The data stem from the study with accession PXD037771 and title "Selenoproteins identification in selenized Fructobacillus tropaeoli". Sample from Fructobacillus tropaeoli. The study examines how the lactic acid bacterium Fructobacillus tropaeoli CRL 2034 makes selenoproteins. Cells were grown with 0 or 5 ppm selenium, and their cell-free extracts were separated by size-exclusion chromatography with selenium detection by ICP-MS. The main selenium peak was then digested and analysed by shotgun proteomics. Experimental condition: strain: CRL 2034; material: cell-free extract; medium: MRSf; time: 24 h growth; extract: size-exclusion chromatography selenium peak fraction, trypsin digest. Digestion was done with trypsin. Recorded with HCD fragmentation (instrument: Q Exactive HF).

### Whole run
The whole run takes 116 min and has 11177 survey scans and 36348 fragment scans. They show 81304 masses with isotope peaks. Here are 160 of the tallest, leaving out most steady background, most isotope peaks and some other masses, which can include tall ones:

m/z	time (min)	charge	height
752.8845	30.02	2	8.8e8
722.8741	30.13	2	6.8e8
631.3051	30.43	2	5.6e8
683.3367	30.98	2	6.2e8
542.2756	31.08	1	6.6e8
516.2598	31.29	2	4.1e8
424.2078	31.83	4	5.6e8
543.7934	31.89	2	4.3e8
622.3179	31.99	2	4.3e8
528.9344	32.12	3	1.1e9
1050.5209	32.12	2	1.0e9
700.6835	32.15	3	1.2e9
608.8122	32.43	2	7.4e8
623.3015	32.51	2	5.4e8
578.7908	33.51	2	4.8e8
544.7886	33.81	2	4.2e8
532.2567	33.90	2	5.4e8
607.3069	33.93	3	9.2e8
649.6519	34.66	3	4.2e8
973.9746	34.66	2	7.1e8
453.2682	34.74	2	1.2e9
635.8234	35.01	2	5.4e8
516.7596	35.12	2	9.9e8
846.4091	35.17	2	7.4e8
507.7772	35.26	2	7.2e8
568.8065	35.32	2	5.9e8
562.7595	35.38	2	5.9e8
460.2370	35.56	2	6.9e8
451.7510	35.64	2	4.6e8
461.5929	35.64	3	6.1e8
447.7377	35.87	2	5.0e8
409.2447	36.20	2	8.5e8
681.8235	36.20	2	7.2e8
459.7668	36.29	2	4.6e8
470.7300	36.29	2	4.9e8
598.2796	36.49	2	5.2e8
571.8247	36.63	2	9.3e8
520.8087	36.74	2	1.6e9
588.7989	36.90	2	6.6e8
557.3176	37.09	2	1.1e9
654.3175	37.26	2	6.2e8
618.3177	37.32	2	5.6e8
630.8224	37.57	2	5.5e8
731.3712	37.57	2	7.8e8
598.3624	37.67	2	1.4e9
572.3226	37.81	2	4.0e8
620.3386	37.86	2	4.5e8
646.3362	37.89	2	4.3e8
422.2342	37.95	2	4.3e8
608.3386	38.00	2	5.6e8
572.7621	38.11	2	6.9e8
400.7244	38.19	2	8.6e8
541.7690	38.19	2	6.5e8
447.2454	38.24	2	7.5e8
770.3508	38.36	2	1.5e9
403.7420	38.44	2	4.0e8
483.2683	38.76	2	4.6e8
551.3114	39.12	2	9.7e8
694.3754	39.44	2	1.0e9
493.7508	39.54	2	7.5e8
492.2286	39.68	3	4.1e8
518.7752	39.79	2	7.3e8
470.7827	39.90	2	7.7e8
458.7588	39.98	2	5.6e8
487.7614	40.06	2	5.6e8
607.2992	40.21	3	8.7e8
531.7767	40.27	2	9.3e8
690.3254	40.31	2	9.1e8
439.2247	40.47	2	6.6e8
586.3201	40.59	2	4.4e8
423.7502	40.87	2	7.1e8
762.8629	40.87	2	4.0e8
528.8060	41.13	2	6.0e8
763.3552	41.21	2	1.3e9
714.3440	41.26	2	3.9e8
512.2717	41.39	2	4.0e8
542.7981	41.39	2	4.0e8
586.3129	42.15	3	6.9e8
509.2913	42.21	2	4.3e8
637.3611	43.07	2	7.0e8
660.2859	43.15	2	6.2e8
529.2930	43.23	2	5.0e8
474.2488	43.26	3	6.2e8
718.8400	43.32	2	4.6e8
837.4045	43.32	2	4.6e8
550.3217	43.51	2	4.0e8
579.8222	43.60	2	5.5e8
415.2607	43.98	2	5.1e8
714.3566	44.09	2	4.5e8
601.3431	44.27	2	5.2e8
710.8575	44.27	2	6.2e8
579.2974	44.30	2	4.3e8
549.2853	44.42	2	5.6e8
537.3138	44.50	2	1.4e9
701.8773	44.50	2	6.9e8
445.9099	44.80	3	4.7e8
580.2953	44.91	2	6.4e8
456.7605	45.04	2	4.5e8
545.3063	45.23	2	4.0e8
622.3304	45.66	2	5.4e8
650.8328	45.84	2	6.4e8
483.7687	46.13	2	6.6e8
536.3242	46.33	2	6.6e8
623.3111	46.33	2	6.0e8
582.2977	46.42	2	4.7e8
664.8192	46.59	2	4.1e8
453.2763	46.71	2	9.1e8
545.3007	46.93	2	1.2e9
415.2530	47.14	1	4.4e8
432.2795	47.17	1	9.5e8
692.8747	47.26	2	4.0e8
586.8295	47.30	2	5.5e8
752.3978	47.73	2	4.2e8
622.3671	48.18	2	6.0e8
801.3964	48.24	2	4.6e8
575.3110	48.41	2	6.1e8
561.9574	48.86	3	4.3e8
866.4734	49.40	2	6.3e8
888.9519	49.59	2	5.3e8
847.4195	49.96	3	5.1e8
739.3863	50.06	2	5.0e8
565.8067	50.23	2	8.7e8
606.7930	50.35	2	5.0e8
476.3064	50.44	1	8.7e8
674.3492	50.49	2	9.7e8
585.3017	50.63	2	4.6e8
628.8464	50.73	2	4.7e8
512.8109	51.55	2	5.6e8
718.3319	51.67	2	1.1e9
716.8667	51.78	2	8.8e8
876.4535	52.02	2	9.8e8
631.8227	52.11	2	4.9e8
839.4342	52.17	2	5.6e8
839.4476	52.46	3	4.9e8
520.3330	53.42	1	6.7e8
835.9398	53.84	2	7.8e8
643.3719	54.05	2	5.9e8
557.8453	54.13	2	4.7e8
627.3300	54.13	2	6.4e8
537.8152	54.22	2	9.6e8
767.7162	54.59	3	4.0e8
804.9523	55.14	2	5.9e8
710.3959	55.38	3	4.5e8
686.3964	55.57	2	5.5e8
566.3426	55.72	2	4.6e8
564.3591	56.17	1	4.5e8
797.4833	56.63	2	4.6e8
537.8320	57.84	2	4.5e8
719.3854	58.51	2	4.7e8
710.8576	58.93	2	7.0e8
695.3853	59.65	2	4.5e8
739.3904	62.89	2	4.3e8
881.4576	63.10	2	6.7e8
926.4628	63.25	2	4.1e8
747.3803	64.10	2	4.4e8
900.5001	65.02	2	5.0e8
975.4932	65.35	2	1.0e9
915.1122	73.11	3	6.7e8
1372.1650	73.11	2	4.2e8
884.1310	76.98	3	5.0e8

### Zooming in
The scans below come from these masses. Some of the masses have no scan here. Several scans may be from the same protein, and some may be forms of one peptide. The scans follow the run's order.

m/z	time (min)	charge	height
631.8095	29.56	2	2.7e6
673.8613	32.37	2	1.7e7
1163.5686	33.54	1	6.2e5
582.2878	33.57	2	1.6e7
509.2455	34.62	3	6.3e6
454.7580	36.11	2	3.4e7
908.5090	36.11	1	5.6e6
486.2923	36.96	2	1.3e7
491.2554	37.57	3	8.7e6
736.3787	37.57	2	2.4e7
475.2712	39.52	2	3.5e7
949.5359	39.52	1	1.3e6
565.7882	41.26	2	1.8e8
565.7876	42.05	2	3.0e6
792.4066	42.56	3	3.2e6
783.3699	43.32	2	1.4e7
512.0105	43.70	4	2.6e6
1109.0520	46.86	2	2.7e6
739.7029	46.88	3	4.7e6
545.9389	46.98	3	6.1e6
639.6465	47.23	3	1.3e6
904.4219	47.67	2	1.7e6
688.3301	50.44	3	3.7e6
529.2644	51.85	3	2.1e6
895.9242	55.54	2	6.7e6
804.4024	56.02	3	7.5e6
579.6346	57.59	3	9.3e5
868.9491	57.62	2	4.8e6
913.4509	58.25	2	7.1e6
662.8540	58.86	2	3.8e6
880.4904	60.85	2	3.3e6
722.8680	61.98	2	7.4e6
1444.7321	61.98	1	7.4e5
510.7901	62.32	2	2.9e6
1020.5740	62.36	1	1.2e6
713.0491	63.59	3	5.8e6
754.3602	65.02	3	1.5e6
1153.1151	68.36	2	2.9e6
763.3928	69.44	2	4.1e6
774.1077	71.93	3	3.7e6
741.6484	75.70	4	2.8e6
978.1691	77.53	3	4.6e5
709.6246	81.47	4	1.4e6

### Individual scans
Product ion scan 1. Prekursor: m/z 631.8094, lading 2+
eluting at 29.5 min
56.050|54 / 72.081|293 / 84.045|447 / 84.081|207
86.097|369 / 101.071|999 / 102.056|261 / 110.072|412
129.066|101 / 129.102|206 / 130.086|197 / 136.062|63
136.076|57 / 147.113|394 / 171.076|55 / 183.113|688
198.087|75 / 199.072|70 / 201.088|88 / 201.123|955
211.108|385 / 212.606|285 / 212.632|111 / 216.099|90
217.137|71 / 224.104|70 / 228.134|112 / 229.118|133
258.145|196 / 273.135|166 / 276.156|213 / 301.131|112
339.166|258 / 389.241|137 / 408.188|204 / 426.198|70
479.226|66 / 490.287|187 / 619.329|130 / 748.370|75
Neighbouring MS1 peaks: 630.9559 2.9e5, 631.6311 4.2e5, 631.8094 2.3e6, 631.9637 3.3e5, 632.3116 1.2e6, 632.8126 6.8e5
Fragment ions: y1 = 147.113, y2 = 276.156, y3 = 389.241, y4 = 490.287, y5 = 619.329, y6 = 748.370, b2 = 229.118, y1-H2O = 129.102, y1-NH3 = 130.086, y2-H2O = 258.145, b2-H2O = 211.108, b3-H2O = 339.166, b4-H2O = 426.198, a1 = 102.056, a2 = 201.123, internal QS-H2O = 198.087, internal AE = 201.088, internal QS = 216.099, internal VQ = 228.134, imm V = 72.081, imm E-H2O = 84.045, imm K-NH3 = 84.081, imm L/I = 86.097, imm Q = 101.071
ID: EVQSAEETLEK (confidence 99%)

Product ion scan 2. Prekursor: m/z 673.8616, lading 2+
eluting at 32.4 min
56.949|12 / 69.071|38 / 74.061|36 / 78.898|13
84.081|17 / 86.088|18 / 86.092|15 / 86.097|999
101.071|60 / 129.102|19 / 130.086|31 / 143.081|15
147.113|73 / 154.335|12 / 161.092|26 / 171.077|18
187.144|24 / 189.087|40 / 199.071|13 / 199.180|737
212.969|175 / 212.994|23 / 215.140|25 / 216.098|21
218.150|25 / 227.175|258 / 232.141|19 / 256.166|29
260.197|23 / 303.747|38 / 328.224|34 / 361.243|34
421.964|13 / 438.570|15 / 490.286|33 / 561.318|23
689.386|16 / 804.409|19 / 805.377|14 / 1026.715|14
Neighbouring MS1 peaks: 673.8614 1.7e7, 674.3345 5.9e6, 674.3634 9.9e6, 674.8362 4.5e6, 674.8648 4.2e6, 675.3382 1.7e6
Fragment ions: y1 = 147.113, y2 = 260.197, y3 = 361.243, y4 = 490.286, y5 = 561.318, y6 = 689.386, y7 = 804.409, b2 = 227.175, b3 = 328.224, y1-H2O = 129.102, y1-NH3 = 130.086, a2 = 199.180, internal TS-CO = 161.092, internal TS-H2O = 171.077, internal IT-CO = 187.144, internal TS = 189.087, internal IT = 215.140, internal SQ = 216.098, imm T = 74.061, imm K-NH3 = 84.081, imm L/I = 86.097, imm Q = 101.071
ID: IITSQDQAETIK (confidence 99%)

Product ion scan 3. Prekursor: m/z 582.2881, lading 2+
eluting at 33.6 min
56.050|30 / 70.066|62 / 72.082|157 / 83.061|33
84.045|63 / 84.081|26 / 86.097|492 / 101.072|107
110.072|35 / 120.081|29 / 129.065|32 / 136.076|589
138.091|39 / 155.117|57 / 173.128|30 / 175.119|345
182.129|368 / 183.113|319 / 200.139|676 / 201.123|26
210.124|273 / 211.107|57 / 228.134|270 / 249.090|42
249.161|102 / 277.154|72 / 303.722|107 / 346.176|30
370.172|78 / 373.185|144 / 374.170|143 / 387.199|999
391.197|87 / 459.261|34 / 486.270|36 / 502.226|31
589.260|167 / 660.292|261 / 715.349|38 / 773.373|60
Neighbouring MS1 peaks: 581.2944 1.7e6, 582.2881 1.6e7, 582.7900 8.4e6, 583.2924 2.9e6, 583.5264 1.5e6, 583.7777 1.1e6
Fragment ions: y1 = 175.119, y3 = 387.199, y4 = 502.226, y5 = 589.260, y6 = 660.292, y7 = 773.373, b2 = 228.134, b3 = 391.197, y3-NH3 = 370.172, b2-H2O = 210.124, b2-NH3 = 211.107, b3-H2O = 373.185, b3-NH3 = 374.170, b4-H2O = 486.270, a1 = 101.072, a2 = 200.139, internal YL-CO = 249.161, internal YL = 277.154, imm P = 70.066, imm V = 72.082, imm Q-NH3 = 84.045, imm L/I = 86.097, imm Y = 136.076
ID: QVYLASDPDR (confidence 99%)

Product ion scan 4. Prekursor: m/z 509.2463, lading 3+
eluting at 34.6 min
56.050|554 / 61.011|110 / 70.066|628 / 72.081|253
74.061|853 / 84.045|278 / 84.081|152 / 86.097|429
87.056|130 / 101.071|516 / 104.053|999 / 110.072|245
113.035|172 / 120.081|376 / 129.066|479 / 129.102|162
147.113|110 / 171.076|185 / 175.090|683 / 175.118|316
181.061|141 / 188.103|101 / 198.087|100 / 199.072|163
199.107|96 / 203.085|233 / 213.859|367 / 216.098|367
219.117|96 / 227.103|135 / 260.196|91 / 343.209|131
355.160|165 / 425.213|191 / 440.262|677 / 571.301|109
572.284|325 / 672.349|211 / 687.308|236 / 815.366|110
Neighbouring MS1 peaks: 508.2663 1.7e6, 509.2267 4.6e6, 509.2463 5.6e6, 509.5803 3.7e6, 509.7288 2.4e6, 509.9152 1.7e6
Fragment ions: y1 = 175.118, y3 = 343.209, y4 = 440.262, y5 = 571.301, y6 = 672.349, b2 = 216.098, b2-H2O = 198.087, b2-NH3 = 199.072, a1 = 74.061, a2 = 188.103, internal PE-CO = 199.107, internal PE = 227.103, internal PEQ = 355.160, imm P = 70.066, imm E-H2O = 84.045, imm N = 87.056, imm Q = 101.071, imm M = 104.053, imm H = 110.072, imm F = 120.081
ID: TNPEQHFTMPPAR (confidence 99%)
Apparently also in the isolation window: MAQDFSYR (2+, m/z 509.23): b2 = 203.085, y3 = 425.213, y4 = 572.284, y5 = 687.308, y6 = 815.366

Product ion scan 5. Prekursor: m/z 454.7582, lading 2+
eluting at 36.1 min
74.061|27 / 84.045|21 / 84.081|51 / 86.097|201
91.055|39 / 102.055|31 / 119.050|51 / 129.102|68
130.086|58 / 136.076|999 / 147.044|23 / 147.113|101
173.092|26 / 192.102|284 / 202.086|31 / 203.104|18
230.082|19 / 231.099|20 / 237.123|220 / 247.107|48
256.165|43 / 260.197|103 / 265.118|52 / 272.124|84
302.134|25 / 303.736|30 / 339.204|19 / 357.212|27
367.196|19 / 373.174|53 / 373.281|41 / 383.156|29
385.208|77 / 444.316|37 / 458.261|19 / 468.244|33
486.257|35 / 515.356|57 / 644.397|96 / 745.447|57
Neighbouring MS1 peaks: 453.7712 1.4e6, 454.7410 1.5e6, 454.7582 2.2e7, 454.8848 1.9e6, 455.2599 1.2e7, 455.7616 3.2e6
Fragment ions: y1 = 147.113, y2 = 260.197, y3 = 373.281, y4 = 444.316, y5 = 515.356, y6 = 644.397, y7 = 745.447, b2 = 265.118, y1-H2O = 129.102, y1-NH3 = 130.086, b2-H2O = 247.107, a2 = 237.123, internal TE-CO = 203.104, internal TE = 231.099, internal AAL = 256.165, internal EAA = 272.124, internal TEA = 302.134, internal TEAA = 373.174, internal EAAL = 385.208, imm T = 74.061, imm E-H2O = 84.045, imm K-NH3 = 84.081, imm L/I = 86.097, imm E = 102.055, imm Y = 136.076
ID: YTEAALIK (confidence 99%)

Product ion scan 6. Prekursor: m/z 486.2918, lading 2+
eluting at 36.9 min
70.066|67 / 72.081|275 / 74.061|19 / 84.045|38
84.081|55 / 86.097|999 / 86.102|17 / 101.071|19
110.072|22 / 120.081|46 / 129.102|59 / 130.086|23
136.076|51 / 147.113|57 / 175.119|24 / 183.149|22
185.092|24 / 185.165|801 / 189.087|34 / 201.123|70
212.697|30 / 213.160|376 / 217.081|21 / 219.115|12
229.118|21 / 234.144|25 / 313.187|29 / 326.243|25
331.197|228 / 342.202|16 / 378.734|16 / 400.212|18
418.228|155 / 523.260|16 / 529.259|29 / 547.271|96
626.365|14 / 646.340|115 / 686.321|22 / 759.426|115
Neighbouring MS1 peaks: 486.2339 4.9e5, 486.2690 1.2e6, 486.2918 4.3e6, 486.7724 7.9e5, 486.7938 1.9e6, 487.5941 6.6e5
Fragment ions: y1 = 147.113, y2 = 234.144, y3 = 331.197, y4 = 418.228, y5 = 547.271, y6 = 646.340, y7 = 759.426, b2 = 213.160, b3 = 326.243, y1-H2O = 129.102, y1-NH3 = 130.086, y3-H2O = 313.187, y5-H2O = 529.259, a2 = 185.165, internal SP = 185.092, internal ES-CO = 189.087, internal VE-CO = 201.123, internal ES = 217.081, internal VE = 229.118, internal IVE = 342.202, imm P = 70.066, imm V = 72.081, imm E-H2O = 84.045, imm K-NH3 = 84.081, imm L/I = 86.097
ID: LVIVESPSK (confidence 99%)

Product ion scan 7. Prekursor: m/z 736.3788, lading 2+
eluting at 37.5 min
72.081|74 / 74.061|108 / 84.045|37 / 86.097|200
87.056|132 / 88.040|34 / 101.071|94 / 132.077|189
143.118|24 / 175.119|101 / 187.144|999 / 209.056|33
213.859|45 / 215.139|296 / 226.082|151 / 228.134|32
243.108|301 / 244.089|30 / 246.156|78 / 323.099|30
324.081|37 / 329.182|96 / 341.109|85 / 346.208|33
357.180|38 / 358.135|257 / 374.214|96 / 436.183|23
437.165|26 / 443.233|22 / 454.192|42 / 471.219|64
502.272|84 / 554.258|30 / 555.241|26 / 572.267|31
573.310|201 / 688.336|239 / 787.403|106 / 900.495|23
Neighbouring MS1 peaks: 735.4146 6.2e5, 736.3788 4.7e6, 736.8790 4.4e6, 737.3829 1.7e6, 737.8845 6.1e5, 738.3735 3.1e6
Fragment ions: y1 = 175.119, y2 = 246.156, y3 = 374.214, y4 = 502.272, y5 = 573.310, y6 = 688.336, y7 = 787.403, y8 = 900.495, b2 = 215.139, b3 = 329.182, b5 = 572.267, b5-H2O = 554.258, b5-NH3 = 555.241, a1 = 74.061, a2 = 187.144, internal IN = 228.134, internal NQ = 243.108, internal QDL = 357.180, internal NQD = 358.135, internal INQD = 471.219, imm V = 72.081, imm Q-NH3 = 84.045, imm L/I = 86.097, imm N = 87.056, imm D = 88.040, imm Q = 101.071
ID: TINQDLVDAQQAR (confidence 99%)

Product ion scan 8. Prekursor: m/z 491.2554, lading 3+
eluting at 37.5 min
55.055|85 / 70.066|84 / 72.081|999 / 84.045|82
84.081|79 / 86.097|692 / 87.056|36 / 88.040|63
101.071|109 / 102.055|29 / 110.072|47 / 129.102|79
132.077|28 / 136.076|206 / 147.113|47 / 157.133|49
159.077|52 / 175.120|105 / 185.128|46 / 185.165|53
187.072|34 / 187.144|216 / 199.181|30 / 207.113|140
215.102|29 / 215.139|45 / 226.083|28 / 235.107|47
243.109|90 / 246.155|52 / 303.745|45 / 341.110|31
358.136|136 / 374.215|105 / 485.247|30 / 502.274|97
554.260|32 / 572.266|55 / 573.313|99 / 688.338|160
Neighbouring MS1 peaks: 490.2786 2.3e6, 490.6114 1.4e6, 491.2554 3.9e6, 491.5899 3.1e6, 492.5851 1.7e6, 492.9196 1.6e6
Same neutral mass as scan 7, at another charge and at about the same time. The peaks in common include that scan's b2, b5, y1, y2, y3, y4, y5 and y6.
Fragment ions: y1 = 175.120, y2 = 246.155, y3 = 374.215, y4 = 502.274, y5 = 573.313, y6 = 688.338, b2 = 215.139, b5 = 572.266, b5-H2O = 554.260, a2 = 187.144, precursor-H2O³⁺ = 485.247, internal DA-CO = 159.077, internal DA = 187.072, internal VD = 215.102, internal NQ = 243.109, internal NQD = 358.136, imm V = 72.081, imm Q-NH3 = 84.045, imm L/I = 86.097, imm N = 87.056, imm D = 88.040, imm Q = 101.071
ID: TINQDLVDAQQAR (confidence 99%)

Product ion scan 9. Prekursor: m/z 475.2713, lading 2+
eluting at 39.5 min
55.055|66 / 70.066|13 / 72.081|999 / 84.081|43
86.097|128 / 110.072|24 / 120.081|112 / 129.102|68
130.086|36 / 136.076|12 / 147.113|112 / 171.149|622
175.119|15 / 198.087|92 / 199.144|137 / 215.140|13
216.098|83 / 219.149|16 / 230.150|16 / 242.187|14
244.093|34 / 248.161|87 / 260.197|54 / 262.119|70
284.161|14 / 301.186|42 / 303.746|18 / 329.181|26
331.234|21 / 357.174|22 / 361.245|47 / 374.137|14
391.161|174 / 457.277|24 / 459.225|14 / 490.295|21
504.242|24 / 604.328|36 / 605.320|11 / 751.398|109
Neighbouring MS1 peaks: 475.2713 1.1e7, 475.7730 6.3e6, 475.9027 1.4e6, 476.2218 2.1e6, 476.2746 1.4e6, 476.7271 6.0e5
Fragment ions: y1 = 147.113, y2 = 248.161, y3 = 361.245, y5 = 604.328, y6 = 751.398, b2 = 199.144, y1-H2O = 129.102, y1-NH3 = 130.086, y2-H2O = 230.150, a2 = 171.149, internal IT = 215.140, internal NE-CO = 216.098, internal NE = 244.093, internal FN = 262.119, internal NEI = 357.174, internal FNE = 391.161, internal FNEI = 504.242, imm V = 72.081, imm K-NH3 = 84.081, imm L/I = 86.097, imm F = 120.081
ID: VVFNEITK (confidence 99%)

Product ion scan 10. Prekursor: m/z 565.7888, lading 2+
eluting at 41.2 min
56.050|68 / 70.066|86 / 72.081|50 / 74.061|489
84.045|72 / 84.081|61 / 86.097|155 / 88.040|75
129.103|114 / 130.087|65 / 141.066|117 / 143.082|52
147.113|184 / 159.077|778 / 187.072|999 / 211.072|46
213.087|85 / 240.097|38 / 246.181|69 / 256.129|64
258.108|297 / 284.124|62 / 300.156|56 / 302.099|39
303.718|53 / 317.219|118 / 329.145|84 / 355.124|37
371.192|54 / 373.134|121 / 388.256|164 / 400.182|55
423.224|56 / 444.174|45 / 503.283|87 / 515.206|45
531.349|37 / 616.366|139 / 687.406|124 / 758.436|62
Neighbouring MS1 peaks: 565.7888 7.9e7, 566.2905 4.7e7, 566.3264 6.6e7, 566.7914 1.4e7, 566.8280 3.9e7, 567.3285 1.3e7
Fragment ions: y1 = 147.113, y3 = 388.256, y4 = 503.283, y1-H2O = 129.103, y1-NH3 = 130.087, imm E-H2O = 84.045, imm K-NH3 = 84.081, imm L/I = 86.097, imm D = 88.040
ID: EAIADQDLQK (confidence 65%); alternatively none of these (confidence 35%)

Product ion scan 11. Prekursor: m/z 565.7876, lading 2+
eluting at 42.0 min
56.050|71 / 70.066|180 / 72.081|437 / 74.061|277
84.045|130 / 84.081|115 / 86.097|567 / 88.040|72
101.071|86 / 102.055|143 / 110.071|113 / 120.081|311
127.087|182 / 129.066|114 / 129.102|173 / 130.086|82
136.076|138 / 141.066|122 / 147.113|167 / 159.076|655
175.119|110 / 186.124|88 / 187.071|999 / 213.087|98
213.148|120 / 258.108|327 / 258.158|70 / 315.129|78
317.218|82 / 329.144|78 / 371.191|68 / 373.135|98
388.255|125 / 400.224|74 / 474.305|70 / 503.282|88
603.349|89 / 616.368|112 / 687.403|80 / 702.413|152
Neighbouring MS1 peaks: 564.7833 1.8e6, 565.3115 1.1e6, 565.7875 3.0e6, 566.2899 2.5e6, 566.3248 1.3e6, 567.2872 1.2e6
Fragment ions: y1 = 147.113, y3 = 388.255, y4 = 503.282, y1-H2O = 129.102, y1-NH3 = 130.086, a1 = 102.055, imm E-H2O = 84.045, imm K-NH3 = 84.081, imm L/I = 86.097, imm D = 88.040, imm Q = 101.071
ID: EAIADQDLQK (confidence 60%); alternatively none of these (confidence 40%)
Apparently also in the isolation window: AGEGIVEVTVR (2+, m/z 565.31): b2 = 129.066, y1 = 175.119, b3 = 258.108, b4 = 315.129, y4 = 474.305, y5 = 603.349, y6 = 702.413

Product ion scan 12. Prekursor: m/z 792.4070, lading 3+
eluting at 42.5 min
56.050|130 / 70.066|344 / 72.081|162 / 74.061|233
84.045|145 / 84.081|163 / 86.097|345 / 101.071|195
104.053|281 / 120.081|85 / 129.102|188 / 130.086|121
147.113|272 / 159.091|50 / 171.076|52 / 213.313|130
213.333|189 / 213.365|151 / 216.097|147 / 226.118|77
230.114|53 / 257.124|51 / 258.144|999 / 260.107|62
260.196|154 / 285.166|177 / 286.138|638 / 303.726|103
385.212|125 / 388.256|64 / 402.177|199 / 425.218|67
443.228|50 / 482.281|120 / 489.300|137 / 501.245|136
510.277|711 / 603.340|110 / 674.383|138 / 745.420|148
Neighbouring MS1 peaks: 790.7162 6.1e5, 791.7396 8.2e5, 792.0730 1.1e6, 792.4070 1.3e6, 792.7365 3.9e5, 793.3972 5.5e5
Fragment ions: y1 = 147.113, y1²⁺ = 74.061, y2 = 260.196, y3 = 388.256, y4 = 489.300, y5 = 603.340, y6 = 674.383, y7 = 745.420, b2 = 285.166, b4 = 510.277, y1-H2O = 129.102, y1-NH3 = 130.086, a4 = 482.281, internal NT = 216.097, internal QP = 226.118, internal TQ = 230.114, internal QQ = 257.124, internal MQ = 260.107, internal PPFT = 443.228, imm P = 70.066, imm Q-NH3 = 84.045, imm K-NH3 = 84.081, imm L/I = 86.097, imm Q = 101.071, imm M = 104.053, imm F = 120.081
ID: RQPQPPFTTSTMQQAANTQLK at M+2 (confidence 90%)

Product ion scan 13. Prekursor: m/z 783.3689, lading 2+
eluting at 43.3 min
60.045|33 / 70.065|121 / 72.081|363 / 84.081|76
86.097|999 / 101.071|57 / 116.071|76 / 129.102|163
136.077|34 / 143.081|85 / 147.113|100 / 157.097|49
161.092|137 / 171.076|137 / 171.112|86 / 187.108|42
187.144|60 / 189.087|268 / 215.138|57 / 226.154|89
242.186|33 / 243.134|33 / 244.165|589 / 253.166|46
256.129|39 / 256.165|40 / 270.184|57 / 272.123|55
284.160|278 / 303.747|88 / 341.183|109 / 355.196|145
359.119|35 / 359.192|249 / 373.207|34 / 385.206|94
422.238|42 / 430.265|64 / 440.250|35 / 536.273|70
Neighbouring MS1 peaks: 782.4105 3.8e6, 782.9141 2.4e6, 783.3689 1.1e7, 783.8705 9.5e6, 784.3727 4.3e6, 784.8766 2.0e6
Fragment ions: y1 = 147.113, y2 = 244.165, y3 = 373.207, y4 = 536.273, b2 = 189.087, b4 = 359.192, y1-H2O = 129.102, y2-H2O = 226.154, y3-H2O = 355.196, b2-H2O = 171.076, b3-H2O = 284.160, b4-H2O = 341.183, b5-H2O = 440.250, a1 = 60.045, a2 = 161.092, internal GV = 157.097, internal LG = 171.112, internal TL-CO = 187.144, internal TL = 215.138, internal GVD = 272.123, internal DQD = 359.119, internal LGVD = 385.206, imm P = 70.065, imm V = 72.081, imm K-NH3 = 84.081, imm L/I = 86.097, imm Q = 101.071, imm Y = 136.077
ID: STLGVDVDQDYEPK (confidence 90%)

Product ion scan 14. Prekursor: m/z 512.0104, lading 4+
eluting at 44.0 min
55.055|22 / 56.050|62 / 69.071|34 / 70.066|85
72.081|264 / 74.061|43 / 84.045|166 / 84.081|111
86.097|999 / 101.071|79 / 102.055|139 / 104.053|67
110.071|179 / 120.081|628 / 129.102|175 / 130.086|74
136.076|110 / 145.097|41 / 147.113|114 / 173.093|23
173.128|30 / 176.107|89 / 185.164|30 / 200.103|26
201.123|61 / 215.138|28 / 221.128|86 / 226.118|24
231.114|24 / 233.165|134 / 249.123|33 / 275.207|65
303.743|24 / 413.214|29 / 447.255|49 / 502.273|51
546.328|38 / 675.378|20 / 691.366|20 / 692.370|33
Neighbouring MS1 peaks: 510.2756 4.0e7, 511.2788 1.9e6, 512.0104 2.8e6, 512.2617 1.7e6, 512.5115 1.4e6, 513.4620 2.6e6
Fragment ions: y1 = 147.113, y1²⁺ = 74.061, y2 = 275.207, y4 = 447.255, y5 = 546.328, b2 = 249.123, y1-H2O = 129.102, y1-NH3 = 130.086, b2-H2O = 231.114, a2 = 221.128, internal TA-CO = 145.097, internal TA = 173.093, internal SL-CO = 173.128, internal AQ = 200.103, internal SL = 201.123, imm V = 72.081, imm E-H2O = 84.045, imm K-NH3 = 84.081, imm L/I = 86.097, imm Q = 101.071, imm E = 102.055, imm H = 110.071, imm F = 120.081
ID: FTAQVEHSLDEIEVGDKK (confidence 90%)

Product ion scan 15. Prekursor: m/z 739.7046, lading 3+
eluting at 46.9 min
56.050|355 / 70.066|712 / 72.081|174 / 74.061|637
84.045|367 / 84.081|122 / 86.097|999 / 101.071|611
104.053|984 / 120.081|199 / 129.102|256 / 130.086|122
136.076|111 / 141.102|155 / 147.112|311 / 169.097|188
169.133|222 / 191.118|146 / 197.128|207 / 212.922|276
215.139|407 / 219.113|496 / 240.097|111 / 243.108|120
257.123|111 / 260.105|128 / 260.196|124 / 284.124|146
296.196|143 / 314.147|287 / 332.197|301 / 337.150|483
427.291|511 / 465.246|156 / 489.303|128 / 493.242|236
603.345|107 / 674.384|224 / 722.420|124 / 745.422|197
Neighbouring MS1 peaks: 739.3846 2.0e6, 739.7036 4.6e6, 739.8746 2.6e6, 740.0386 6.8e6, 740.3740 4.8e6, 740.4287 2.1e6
Fragment ions: y1 = 147.112, y1²⁺ = 74.061, y2 = 260.196, y4 = 489.303, y5 = 603.345, y6 = 674.384, y7 = 745.422, y1-H2O = 129.102, y1-NH3 = 130.086, b3-NH3 = 337.150, a1 = 101.071, internal QQ = 257.123, internal MQ = 260.105, imm P = 70.066, imm Q-NH3 = 84.045, imm K-NH3 = 84.081, imm L/I = 86.097, imm M = 104.053, imm F = 120.081
ID: QPQPPFTTSTMQQAANTQLK (confidence 90%)

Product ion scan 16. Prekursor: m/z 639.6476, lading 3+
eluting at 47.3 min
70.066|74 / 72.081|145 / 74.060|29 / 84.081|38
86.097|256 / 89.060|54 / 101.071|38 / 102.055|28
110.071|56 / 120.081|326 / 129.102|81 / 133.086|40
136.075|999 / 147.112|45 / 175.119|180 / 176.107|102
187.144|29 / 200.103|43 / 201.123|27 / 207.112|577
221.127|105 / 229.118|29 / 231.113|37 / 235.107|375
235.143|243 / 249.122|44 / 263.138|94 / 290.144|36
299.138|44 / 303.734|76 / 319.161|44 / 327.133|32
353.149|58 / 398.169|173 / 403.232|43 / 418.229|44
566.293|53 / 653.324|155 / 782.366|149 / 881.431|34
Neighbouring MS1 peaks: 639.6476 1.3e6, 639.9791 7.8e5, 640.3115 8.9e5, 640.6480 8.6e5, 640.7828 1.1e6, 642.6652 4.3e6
Relative to scan 14, this peptide measures about 128.09 Da lighter. Shared peaks include that scan's b2, y1 and y1²⁺. Moved by the same mass: that scan's y4 to 319.161 (y3 here), y5 to 418.229 (y4 here).
Fragment ions: y1 = 147.112, y1²⁺ = 74.060, y3 = 319.161, y4 = 418.229, b2 = 249.122, y1-H2O = 129.102, b2-H2O = 231.113, a2 = 221.127, imm V = 72.081, imm K-NH3 = 84.081, imm L/I = 86.097, imm Q = 101.071, imm E = 102.055, imm H = 110.071, imm F = 120.081
ID: FTAQVEHSLDEIEVGDK (confidence 60%); alternatively none of these (confidence 40%)
Apparently also in the isolation window: AYYVESYLDR (2+, m/z 639.80): y1 = 175.119, b2 = 235.107, y2 = 290.144, b3 = 398.169, y3 = 403.232, y4 = 566.293, y5 = 653.324, y6 = 782.366, y7 = 881.431

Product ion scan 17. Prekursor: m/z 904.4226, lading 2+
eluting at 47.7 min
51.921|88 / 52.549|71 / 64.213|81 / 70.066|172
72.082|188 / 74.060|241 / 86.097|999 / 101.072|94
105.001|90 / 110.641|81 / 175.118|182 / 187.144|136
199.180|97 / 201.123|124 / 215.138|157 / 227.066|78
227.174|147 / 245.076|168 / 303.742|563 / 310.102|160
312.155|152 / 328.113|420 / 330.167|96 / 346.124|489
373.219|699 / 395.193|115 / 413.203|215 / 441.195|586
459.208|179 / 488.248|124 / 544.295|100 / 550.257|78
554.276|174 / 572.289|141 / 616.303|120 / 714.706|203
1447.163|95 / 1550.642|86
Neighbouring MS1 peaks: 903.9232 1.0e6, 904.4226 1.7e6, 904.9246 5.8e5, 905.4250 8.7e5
Fragment ions: y1 = 175.118, y3 = 373.219, y4 = 488.248, y5 = 616.303, b2 = 245.076, b3 = 346.124, b4 = 459.208, b5 = 572.289, b2-H2O = 227.066, b3-H2O = 328.113, b4-H2O = 441.195, b5-H2O = 554.276, a5 = 544.295, internal TL-CO = 187.144, internal LL-CO = 199.180, internal TL = 215.138, internal LL = 227.174, internal DTL-H2O = 312.155, internal DTL = 330.167, imm P = 70.066, imm T = 74.060, imm L/I = 86.097, imm Q = 101.072
ID: EDTLLINNM(ox)MQDPTR at M+1 (confidence 55%); alternatively EDTLLINNMM(ox)QDPTR at M+1 (confidence 40%)
Same sequence; the site is what is uncertain.

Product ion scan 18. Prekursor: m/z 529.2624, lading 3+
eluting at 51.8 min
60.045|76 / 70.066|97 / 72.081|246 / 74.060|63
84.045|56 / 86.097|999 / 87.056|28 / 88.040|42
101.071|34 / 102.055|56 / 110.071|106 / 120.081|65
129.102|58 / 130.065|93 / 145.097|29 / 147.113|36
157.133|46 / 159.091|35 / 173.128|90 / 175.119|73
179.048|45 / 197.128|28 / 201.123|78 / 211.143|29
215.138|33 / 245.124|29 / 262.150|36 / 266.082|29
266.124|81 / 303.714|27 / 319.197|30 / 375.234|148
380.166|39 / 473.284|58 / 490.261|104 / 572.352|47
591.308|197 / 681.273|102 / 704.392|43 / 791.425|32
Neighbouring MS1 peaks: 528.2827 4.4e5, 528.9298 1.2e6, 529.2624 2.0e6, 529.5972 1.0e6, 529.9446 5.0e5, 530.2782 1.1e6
Fragment ions: y1 = 175.119, y2 = 262.150, y3 = 375.234, y4 = 490.261, y5 = 591.308, y6 = 704.392, y7 = 791.425, b2 = 266.124, b3 = 380.166, b5 = 681.273, y2-NH3 = 245.124, internal LS-CO = 173.128, internal LT-H2O = 197.128, internal LS = 201.123, internal LT = 215.138, imm S = 60.045, imm T = 74.060, imm Q-NH3 = 84.045, imm L/I = 86.097, imm N = 87.056, imm D = 88.040, imm Q = 101.071, imm H = 110.071, imm W = 159.091
ID: HQNWDLSLTDLSR at M+1 (confidence 99%)

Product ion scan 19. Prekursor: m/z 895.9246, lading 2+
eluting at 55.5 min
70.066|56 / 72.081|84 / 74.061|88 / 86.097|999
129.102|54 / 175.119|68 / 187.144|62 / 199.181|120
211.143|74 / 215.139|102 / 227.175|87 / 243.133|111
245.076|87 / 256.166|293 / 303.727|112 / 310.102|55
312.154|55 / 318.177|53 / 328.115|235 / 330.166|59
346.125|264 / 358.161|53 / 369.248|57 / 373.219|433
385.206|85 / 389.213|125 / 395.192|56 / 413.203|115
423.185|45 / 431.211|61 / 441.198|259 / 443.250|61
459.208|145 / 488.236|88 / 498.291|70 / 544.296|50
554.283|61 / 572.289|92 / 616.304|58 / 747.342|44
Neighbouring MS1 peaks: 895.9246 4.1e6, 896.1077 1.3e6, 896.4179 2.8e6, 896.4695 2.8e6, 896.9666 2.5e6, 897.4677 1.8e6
Fragment ions: y1 = 175.119, y3 = 373.219, y5 = 616.304, y6 = 747.342, b2 = 245.076, b3 = 346.125, b4 = 459.208, b5 = 572.289, b3-H2O = 328.115, b4-H2O = 441.198, b5-H2O = 554.283, a4 = 431.211, a5 = 544.296, internal TL-CO = 187.144, internal LL-CO = 199.181, internal TL = 215.139, internal LL = 227.175, internal DTL-H2O = 312.154, internal DTL = 330.166, internal DTLL = 443.250, imm P = 70.066, imm T = 74.061, imm L/I = 86.097
ID: EDTLLINNMMQDPTR (confidence 99%)

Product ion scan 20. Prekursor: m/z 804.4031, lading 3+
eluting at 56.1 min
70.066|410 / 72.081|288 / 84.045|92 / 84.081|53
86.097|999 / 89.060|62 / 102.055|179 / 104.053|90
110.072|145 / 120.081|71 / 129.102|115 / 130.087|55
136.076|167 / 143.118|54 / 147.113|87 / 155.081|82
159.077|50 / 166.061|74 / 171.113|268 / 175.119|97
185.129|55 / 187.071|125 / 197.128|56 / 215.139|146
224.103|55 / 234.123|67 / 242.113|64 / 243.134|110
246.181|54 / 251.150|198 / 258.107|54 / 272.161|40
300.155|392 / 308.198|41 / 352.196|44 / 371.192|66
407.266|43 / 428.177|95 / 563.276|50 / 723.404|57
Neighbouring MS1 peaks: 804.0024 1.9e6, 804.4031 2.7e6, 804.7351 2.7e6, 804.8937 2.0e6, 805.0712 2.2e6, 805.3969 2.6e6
Fragment ions: y1 = 175.119, y5 = 563.276, b2 = 171.113, b3 = 300.155, a2 = 143.118, a3 = 272.161, internal GE-CO = 159.077, internal LA = 185.129, internal GE = 187.071, internal IT-H2O = 197.128, internal IT = 215.139, internal EL = 243.134, internal GELA = 371.192, imm E-H2O = 84.045, imm L/I = 86.097, imm E = 102.055, imm M = 104.053, imm H = 110.072
ID: IGELAEENALAMHELNITATDR (confidence 30%); alternatively none of these (confidence 70%)

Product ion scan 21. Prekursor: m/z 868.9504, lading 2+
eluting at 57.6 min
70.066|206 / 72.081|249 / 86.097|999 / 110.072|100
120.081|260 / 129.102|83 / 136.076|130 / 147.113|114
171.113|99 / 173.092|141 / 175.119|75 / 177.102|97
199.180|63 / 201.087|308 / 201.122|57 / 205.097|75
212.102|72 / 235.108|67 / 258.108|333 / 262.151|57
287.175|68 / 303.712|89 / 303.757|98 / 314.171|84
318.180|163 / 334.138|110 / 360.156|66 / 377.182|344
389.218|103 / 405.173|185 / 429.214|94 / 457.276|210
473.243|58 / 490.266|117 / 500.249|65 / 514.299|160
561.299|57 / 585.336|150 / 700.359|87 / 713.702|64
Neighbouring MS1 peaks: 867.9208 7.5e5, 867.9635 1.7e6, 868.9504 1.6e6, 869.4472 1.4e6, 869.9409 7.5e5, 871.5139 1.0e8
Fragment ions: y1 = 147.113, y4 = 457.276, y5 = 514.299, y6 = 585.336, y7 = 700.359, b2 = 201.087, b3 = 258.108, b4 = 405.173, y1-H2O = 129.102, b5-H2O = 500.249, a2 = 173.092, a4 = 377.182, internal GF-CO = 177.102, internal GF = 205.097, internal PN = 212.102, internal AY = 235.108, internal GFL = 318.180, internal EGF = 334.138, internal GFLA = 389.218, imm P = 70.066, imm V = 72.081, imm L/I = 86.097, imm F = 120.081, imm Y = 136.076
ID: AEGFLAYATIDAGPNVK (confidence 99%)

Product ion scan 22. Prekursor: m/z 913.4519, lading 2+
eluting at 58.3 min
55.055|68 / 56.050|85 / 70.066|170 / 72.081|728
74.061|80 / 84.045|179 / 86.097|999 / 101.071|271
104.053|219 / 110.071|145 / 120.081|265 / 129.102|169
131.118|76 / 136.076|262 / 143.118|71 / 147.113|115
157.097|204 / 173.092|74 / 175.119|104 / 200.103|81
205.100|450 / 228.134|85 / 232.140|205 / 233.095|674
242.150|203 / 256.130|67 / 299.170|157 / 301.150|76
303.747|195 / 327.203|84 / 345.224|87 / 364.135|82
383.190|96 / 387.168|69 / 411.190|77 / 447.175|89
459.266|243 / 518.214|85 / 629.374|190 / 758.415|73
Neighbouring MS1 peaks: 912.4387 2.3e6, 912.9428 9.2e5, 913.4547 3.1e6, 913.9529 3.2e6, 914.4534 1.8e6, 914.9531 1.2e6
Fragment ions: y1 = 175.119, y2 = 232.140, y3 = 345.224, y4 = 459.266, y6 = 629.374, y7 = 758.415, b2 = 233.095, b3 = 364.135, b4-H2O = 447.175, b5-H2O = 518.214, a1 = 74.061, a2 = 205.100, internal TA = 173.092, internal AQ = 200.103, internal IN = 228.134, internal QL = 242.150, internal TAQ = 301.150, imm E-H2O = 84.045, imm L/I = 86.097, imm Q = 101.071, imm M = 104.053, imm Y = 136.076
ID: TMMTAQQLYEGINLGR (confidence 99%)

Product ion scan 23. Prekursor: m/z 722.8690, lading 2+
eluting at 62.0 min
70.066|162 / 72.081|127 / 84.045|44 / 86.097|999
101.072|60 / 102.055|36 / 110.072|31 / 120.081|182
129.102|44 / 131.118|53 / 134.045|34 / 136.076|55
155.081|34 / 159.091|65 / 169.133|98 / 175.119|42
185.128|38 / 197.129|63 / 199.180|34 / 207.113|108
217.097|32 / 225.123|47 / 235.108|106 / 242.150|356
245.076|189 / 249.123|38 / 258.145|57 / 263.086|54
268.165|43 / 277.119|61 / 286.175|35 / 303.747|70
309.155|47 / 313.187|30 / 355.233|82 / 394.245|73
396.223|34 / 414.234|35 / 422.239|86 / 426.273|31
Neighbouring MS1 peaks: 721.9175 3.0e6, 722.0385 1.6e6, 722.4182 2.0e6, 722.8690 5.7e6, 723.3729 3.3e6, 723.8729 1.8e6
Fragment ions: y1 = 134.045, y2 = 263.086, b2 = 242.150, b3 = 355.233, b4 = 426.273, y2-H2O = 245.076, b2-NH3 = 225.123, internal PG = 155.081, internal IA = 185.128, internal SF-CO = 207.113, internal SF-H2O = 217.097, internal SF = 235.108, internal FE-CO = 249.123, internal GIS = 258.145, internal PGI = 268.165, internal FE = 277.119, internal IAT = 286.175, internal PGPG = 309.155, internal QIA = 313.187, internal QIAT = 414.234, internal PGPGI = 422.239, imm P = 70.066, imm E-H2O = 84.045, imm L/I = 86.097, imm Q = 101.072, imm E = 102.055, imm F = 120.081
ID: LQIATPGPGISFED (confidence 90%)

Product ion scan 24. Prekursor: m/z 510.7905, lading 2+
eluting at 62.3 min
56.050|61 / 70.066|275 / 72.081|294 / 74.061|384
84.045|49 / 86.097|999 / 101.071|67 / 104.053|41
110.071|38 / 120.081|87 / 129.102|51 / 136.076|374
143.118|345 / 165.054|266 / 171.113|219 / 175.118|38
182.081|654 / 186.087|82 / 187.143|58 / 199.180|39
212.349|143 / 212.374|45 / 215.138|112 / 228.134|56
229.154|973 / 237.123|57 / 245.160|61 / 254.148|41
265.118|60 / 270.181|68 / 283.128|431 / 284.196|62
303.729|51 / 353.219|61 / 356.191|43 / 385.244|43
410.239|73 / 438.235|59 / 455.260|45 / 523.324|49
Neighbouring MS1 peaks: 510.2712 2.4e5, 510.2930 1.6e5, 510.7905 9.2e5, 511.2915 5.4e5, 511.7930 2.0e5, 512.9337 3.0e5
Fragment ions: y1 = 182.081, y2 = 283.128, b2 = 171.113, b3 = 228.134, b4 = 356.191, b5 = 455.260, y2-H2O = 265.118, b5-NH3 = 438.235, a2 = 143.118, internal GQ = 186.087, internal IT-CO = 187.143, internal IT = 215.138, internal VGL = 270.181, internal GLI = 284.196, internal GLIT = 385.244, imm V = 72.081, imm T = 74.061, imm Q-NH3 = 84.045, imm L/I = 86.097, imm Q = 101.071, imm Y = 136.076
ID: GLGQVGLITY (confidence 99%)

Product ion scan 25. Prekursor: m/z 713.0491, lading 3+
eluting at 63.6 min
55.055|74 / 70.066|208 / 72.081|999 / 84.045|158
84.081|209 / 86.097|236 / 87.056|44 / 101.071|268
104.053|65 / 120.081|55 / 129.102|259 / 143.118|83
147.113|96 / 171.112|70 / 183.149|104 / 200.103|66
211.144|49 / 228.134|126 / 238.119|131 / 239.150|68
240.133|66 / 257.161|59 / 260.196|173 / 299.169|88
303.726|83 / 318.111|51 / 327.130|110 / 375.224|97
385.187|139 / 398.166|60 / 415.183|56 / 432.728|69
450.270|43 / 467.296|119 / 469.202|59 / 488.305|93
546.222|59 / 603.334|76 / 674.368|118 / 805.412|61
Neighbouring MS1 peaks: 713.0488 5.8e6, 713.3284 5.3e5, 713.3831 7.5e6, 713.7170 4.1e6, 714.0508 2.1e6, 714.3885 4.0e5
Fragment ions: y1 = 147.113, y2 = 260.196, y3 = 375.224, y4 = 488.305, y5 = 603.334, y6 = 674.368, y7 = 805.412, b2 = 257.161, b4 = 467.296, b8²⁺ = 432.728, y1-H2O = 129.102, b2-H2O = 239.150, b2-NH3 = 240.133, b2-H2O²⁺ = 120.081, b4-NH3 = 450.270, internal AV-CO = 143.118, internal AV = 171.112, internal PL-CO = 183.149, internal QA = 200.103, internal PL = 211.144, internal VQ = 228.134, internal AVQ = 299.169, internal MAD = 318.111, internal PDN = 327.130, internal PDNA = 398.166, internal ADLD = 415.183, internal PDNAA = 469.202, imm P = 70.066, imm V = 72.081, imm Q-NH3 = 84.045, imm K-NH3 = 84.081, imm L/I = 86.097, imm N = 87.056, imm Q = 101.071, imm M = 104.053
ID: KQPLPDNAAVQAVMADLDLK (confidence 99%)

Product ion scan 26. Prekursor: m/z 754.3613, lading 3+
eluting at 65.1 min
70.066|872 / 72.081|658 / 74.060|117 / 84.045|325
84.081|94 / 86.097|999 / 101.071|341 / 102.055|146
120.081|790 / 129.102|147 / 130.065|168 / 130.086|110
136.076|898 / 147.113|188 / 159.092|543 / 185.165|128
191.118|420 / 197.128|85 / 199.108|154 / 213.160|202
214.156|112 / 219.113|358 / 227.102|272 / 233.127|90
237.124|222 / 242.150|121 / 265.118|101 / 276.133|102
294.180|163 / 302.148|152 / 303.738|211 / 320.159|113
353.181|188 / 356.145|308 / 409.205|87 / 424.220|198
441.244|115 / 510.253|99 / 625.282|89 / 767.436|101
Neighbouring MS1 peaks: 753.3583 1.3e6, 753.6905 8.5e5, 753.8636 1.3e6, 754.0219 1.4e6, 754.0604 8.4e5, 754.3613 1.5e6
Fragment ions: y1 = 147.113, y1²⁺ = 74.060, y2 = 294.180, y4 = 510.253, y5 = 625.282, b2 = 242.150, b4 = 441.244, y1-H2O = 129.102, y1-NH3 = 130.086, b3-NH3 = 353.181, b4-NH3 = 424.220, a1 = 101.071, a2 = 214.156, internal AF-CO = 191.118, internal PE-CO = 199.108, internal AF = 219.113, internal PE = 227.102, internal FQ = 276.133, internal PEE = 356.145, imm P = 70.066, imm E-H2O = 84.045, imm K-NH3 = 84.081, imm L/I = 86.097, imm E = 102.055, imm F = 120.081, imm Y = 136.076, imm W = 159.092
ID: QIQAFQPEEYWTLDSEFK at M+2 (confidence 85%); alternatively none of these (confidence 15%)

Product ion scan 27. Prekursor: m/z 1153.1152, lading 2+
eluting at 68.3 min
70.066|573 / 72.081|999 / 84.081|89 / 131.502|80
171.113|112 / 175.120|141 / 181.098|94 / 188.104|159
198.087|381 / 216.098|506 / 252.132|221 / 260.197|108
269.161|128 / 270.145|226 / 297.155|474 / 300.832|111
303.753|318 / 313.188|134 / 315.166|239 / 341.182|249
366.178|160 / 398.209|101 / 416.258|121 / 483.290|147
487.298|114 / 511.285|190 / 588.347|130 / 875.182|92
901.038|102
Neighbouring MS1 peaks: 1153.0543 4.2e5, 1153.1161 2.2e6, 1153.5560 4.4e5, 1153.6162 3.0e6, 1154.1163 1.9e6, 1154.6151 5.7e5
Fragment ions: y1 = 175.120, y4 = 416.258, y5 = 487.298, y6 = 588.347, b2 = 216.098, b3 = 315.166, b2-H2O = 198.087, b3-H2O = 297.155, a2 = 188.104, internal GL = 171.113, internal PTA-H2O = 252.132, internal PTA = 270.145, internal AAGL = 313.188, internal PTAA = 341.182, internal PTAAGL = 511.285, imm P = 70.066, imm V = 72.081
ID: NTVPTAAGLASSASSFAALTAAVAR (confidence 90%)

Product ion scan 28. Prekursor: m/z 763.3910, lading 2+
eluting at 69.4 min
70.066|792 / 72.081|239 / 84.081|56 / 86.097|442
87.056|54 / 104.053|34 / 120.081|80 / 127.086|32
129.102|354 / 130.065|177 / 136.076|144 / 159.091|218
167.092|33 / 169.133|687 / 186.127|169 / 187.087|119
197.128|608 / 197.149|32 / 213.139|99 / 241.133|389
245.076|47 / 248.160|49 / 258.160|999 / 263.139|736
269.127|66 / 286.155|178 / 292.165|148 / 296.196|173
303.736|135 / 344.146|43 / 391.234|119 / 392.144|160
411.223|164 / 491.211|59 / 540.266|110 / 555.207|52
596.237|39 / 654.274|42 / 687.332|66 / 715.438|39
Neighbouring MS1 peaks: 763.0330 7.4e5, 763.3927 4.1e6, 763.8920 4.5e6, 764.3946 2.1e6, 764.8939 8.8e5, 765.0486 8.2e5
Fragment ions: -
ID: none found

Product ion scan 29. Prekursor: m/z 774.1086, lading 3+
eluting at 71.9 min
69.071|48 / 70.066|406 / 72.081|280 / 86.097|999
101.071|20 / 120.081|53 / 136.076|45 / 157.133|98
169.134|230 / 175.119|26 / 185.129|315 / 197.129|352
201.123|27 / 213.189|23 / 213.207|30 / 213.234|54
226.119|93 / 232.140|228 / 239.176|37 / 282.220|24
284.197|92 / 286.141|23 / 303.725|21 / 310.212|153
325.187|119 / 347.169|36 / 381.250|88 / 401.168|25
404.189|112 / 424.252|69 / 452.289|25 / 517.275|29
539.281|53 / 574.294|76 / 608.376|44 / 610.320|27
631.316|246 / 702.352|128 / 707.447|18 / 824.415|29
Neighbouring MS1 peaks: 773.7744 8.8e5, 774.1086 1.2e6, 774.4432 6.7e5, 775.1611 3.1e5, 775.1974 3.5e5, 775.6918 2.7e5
Fragment ions: -
ID: no reliable match

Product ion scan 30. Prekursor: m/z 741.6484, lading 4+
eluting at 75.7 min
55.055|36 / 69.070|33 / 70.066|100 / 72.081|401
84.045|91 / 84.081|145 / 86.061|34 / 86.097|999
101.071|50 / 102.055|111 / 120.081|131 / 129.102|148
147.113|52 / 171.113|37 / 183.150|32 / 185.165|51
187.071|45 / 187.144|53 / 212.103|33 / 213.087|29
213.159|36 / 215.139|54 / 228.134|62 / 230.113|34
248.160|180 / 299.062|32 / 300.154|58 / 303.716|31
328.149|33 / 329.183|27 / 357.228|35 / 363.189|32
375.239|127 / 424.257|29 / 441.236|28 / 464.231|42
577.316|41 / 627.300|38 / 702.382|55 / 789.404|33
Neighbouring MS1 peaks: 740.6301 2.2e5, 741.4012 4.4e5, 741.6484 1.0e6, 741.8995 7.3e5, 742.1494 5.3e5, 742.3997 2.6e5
Fragment ions: y1 = 147.113, y2 = 248.160, y3 = 363.189, y4 = 464.231, y5 = 577.316, y7 = 789.404, b3 = 375.239, b6 = 702.382, y1-H2O = 129.102, b3-H2O = 357.228, b4-NH3²⁺ = 228.134, internal LG = 171.113, internal IV-CO = 185.165, internal GE = 187.071, internal TI-CO = 187.144, internal QT-H2O = 212.103, internal PD = 213.087, internal IV = 213.159, internal TI = 215.139, internal QT = 230.113, internal ELG = 300.154, internal PTE = 328.149, internal VQT = 329.183, internal PTEL = 441.236, internal PTELGE = 627.300, imm P = 70.066, imm V = 72.081, imm E-H2O = 84.045, imm K-NH3 = 84.081, imm L/I = 86.097, imm Q = 101.071, imm E = 102.055, imm F = 120.081
ID: KFVPTELGEIVQTIVEDKFPDITDTK at M+1 (confidence 90%)

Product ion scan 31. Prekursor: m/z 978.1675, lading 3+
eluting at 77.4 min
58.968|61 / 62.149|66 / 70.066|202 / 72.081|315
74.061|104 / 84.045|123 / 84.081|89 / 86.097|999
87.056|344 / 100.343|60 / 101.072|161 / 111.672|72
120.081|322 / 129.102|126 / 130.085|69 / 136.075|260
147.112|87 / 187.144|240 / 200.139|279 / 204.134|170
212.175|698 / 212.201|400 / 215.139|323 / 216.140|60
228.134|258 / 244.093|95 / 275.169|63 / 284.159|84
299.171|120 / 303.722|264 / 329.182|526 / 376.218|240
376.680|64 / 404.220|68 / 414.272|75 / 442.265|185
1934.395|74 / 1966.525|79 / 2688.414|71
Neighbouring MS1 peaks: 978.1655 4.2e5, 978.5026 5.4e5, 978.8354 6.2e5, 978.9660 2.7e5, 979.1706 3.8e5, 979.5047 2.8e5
Fragment ions: y1 = 147.112, y1²⁺ = 74.061, y2 = 204.134, y3 = 275.169, y4 = 376.218, b2 = 215.139, b3 = 329.182, b4 = 442.265, y1-H2O = 129.102, y1-NH3 = 130.085, a2 = 187.144, a4 = 414.272, internal LN-CO = 200.139, internal LN = 228.134, internal NE = 244.093, imm P = 70.066, imm V = 72.081, imm E-H2O = 84.045, imm K-NH3 = 84.081, imm L/I = 86.097, imm N = 87.056, imm F = 120.081, imm Y = 136.075, b2 13C = 216.140
ID: TLNLPTTSSLSLTLNEFYTETMVTAGK (confidence 90%)

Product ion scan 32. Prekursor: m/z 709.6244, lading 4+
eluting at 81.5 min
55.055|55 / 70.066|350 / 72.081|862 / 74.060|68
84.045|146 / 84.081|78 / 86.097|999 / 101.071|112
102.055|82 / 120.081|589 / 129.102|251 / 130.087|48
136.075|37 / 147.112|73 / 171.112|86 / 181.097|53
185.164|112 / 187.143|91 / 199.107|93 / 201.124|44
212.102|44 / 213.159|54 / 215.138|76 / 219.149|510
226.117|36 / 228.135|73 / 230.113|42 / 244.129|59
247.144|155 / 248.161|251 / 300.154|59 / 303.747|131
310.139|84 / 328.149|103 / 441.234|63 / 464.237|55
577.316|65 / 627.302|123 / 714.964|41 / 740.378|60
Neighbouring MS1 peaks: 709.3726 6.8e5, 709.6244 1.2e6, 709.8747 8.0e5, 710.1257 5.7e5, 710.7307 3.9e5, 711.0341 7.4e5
Fragment ions: y1 = 147.112, y1²⁺ = 74.060, y2 = 248.161, y4 = 464.237, y5 = 577.316, b2 = 247.144, y1-H2O = 129.102, y1-NH3 = 130.087, a2 = 219.149, internal LG = 171.112, internal PT-H2O = 181.097, internal IV-CO = 185.164, internal TI-CO = 187.143, internal PT = 199.107, internal QT-H2O = 212.102, internal IV = 213.159, internal TI = 215.138, internal VQ = 228.135, internal QT = 230.113, internal DK = 244.129, internal ELG = 300.154, internal PTE-H2O = 310.139, internal PTE = 328.149, internal PTEL = 441.234, internal PTELGE = 627.302, imm P = 70.066, imm V = 72.081, imm E-H2O = 84.045, imm K-NH3 = 84.081, imm L/I = 86.097, imm Q = 101.071, imm E = 102.055, imm F = 120.081
ID: FVPTELGEIVQTIVEDKFPDITDTK at M+1 (confidence 60%); alternatively none of these (confidence 40%)

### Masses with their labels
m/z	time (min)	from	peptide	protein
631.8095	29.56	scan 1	EVQSAEETLEK	topA
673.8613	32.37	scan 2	IITSQDQAETIK	diphosphomevalonate decarboxylase (A0ABM9MML9)
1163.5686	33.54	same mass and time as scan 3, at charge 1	QVYLASDPDR	topA
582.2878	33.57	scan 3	QVYLASDPDR	topA
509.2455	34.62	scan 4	TNPEQHFTMPPAR	topA
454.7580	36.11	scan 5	YTEAALIK	topA
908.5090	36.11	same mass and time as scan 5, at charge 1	YTEAALIK	topA
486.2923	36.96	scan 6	LVIVESPSK	topA
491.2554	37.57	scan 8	TINQDLVDAQQAR	topA
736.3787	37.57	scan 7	TINQDLVDAQQAR	topA
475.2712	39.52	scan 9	VVFNEITK	topA
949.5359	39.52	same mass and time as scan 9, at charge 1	VVFNEITK	topA
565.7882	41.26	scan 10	EAIADQDLQK (uncertain)	diphosphomevalonate decarboxylase (A0ABM9MML9), if the peptide is right
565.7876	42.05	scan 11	EAIADQDLQK (uncertain)	diphosphomevalonate decarboxylase (A0ABM9MML9), if the peptide is right
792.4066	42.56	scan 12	RQPQPPFTTSTMQQAANTQLK at M+2	topA
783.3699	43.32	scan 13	STLGVDVDQDYEPK	topA
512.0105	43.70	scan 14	FTAQVEHSLDEIEVGDKK	topA
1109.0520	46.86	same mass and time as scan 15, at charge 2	QPQPPFTTSTMQQAANTQLK	topA
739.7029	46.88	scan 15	QPQPPFTTSTMQQAANTQLK	topA
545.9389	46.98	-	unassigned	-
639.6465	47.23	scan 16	FTAQVEHSLDEIEVGDK (uncertain)	topA, if the peptide is right
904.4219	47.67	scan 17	EDTLLINNM(ox)MQDPTR at M+1 (site uncertain)	diphosphomevalonate decarboxylase (A0ABM9MML9)
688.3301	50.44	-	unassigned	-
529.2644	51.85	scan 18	HQNWDLSLTDLSR at M+1	diphosphomevalonate decarboxylase (A0ABM9MML9)
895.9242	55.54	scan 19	EDTLLINNMMQDPTR	diphosphomevalonate decarboxylase (A0ABM9MML9)
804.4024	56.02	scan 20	IGELAEENALAMHELNITATDR (only a guess)	diphosphomevalonate decarboxylase (A0ABM9MML9), if the peptide is right
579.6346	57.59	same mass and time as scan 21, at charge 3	AEGFLAYATIDAGPNVK	diphosphomevalonate decarboxylase (A0ABM9MML9)
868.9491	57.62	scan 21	AEGFLAYATIDAGPNVK	diphosphomevalonate decarboxylase (A0ABM9MML9)
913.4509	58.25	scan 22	TMMTAQQLYEGINLGR	topA
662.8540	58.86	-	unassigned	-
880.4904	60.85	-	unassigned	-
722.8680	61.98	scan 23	LQIATPGPGISFED	diphosphomevalonate decarboxylase (A0ABM9MML9)
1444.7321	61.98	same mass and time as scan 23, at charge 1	LQIATPGPGISFED	diphosphomevalonate decarboxylase (A0ABM9MML9)
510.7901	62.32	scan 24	GLGQVGLITY	topA
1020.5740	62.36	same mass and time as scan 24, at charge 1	GLGQVGLITY	topA
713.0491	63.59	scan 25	KQPLPDNAAVQAVMADLDLK	a variant or close relative of topA
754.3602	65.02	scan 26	QIQAFQPEEYWTLDSEFK at M+2	topA
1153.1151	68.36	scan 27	NTVPTAAGLASSASSFAALTAAVAR	diphosphomevalonate decarboxylase (A0ABM9MML9)
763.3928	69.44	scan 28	unassigned	-
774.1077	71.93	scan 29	unassigned	-
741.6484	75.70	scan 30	KFVPTELGEIVQTIVEDKFPDITDTK at M+1	topA
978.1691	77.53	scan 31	TLNLPTTSSLSLTLNEFYTETMVTAGK	diphosphomevalonate decarboxylase (A0ABM9MML9)
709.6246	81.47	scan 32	FVPTELGEIVQTIVEDKFPDITDTK at M+1 (uncertain)	topA, if the peptide is right

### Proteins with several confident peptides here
- Scans 1, 3, 4, 5, 6, 7, 8, 9, 12, 13, 14, 15, 22, 24, 25, 26 and 30: 16 peptides of DNA topoisomerase 1 (topA, A0ABM9MSQ1) or of its close relatives. Scans 16 and 32 may belong here too.
- Scans 2, 17, 18, 19, 21, 23, 27 and 31: 7 peptides of diphosphomevalonate decarboxylase (R53137_KAKDMLNK_00171, A0ABM9MML9). These scans cover residues 26-67, 91-128, 266-294 and 306-319 of its 319 residues. Scans 10, 11 and 20 may belong here too.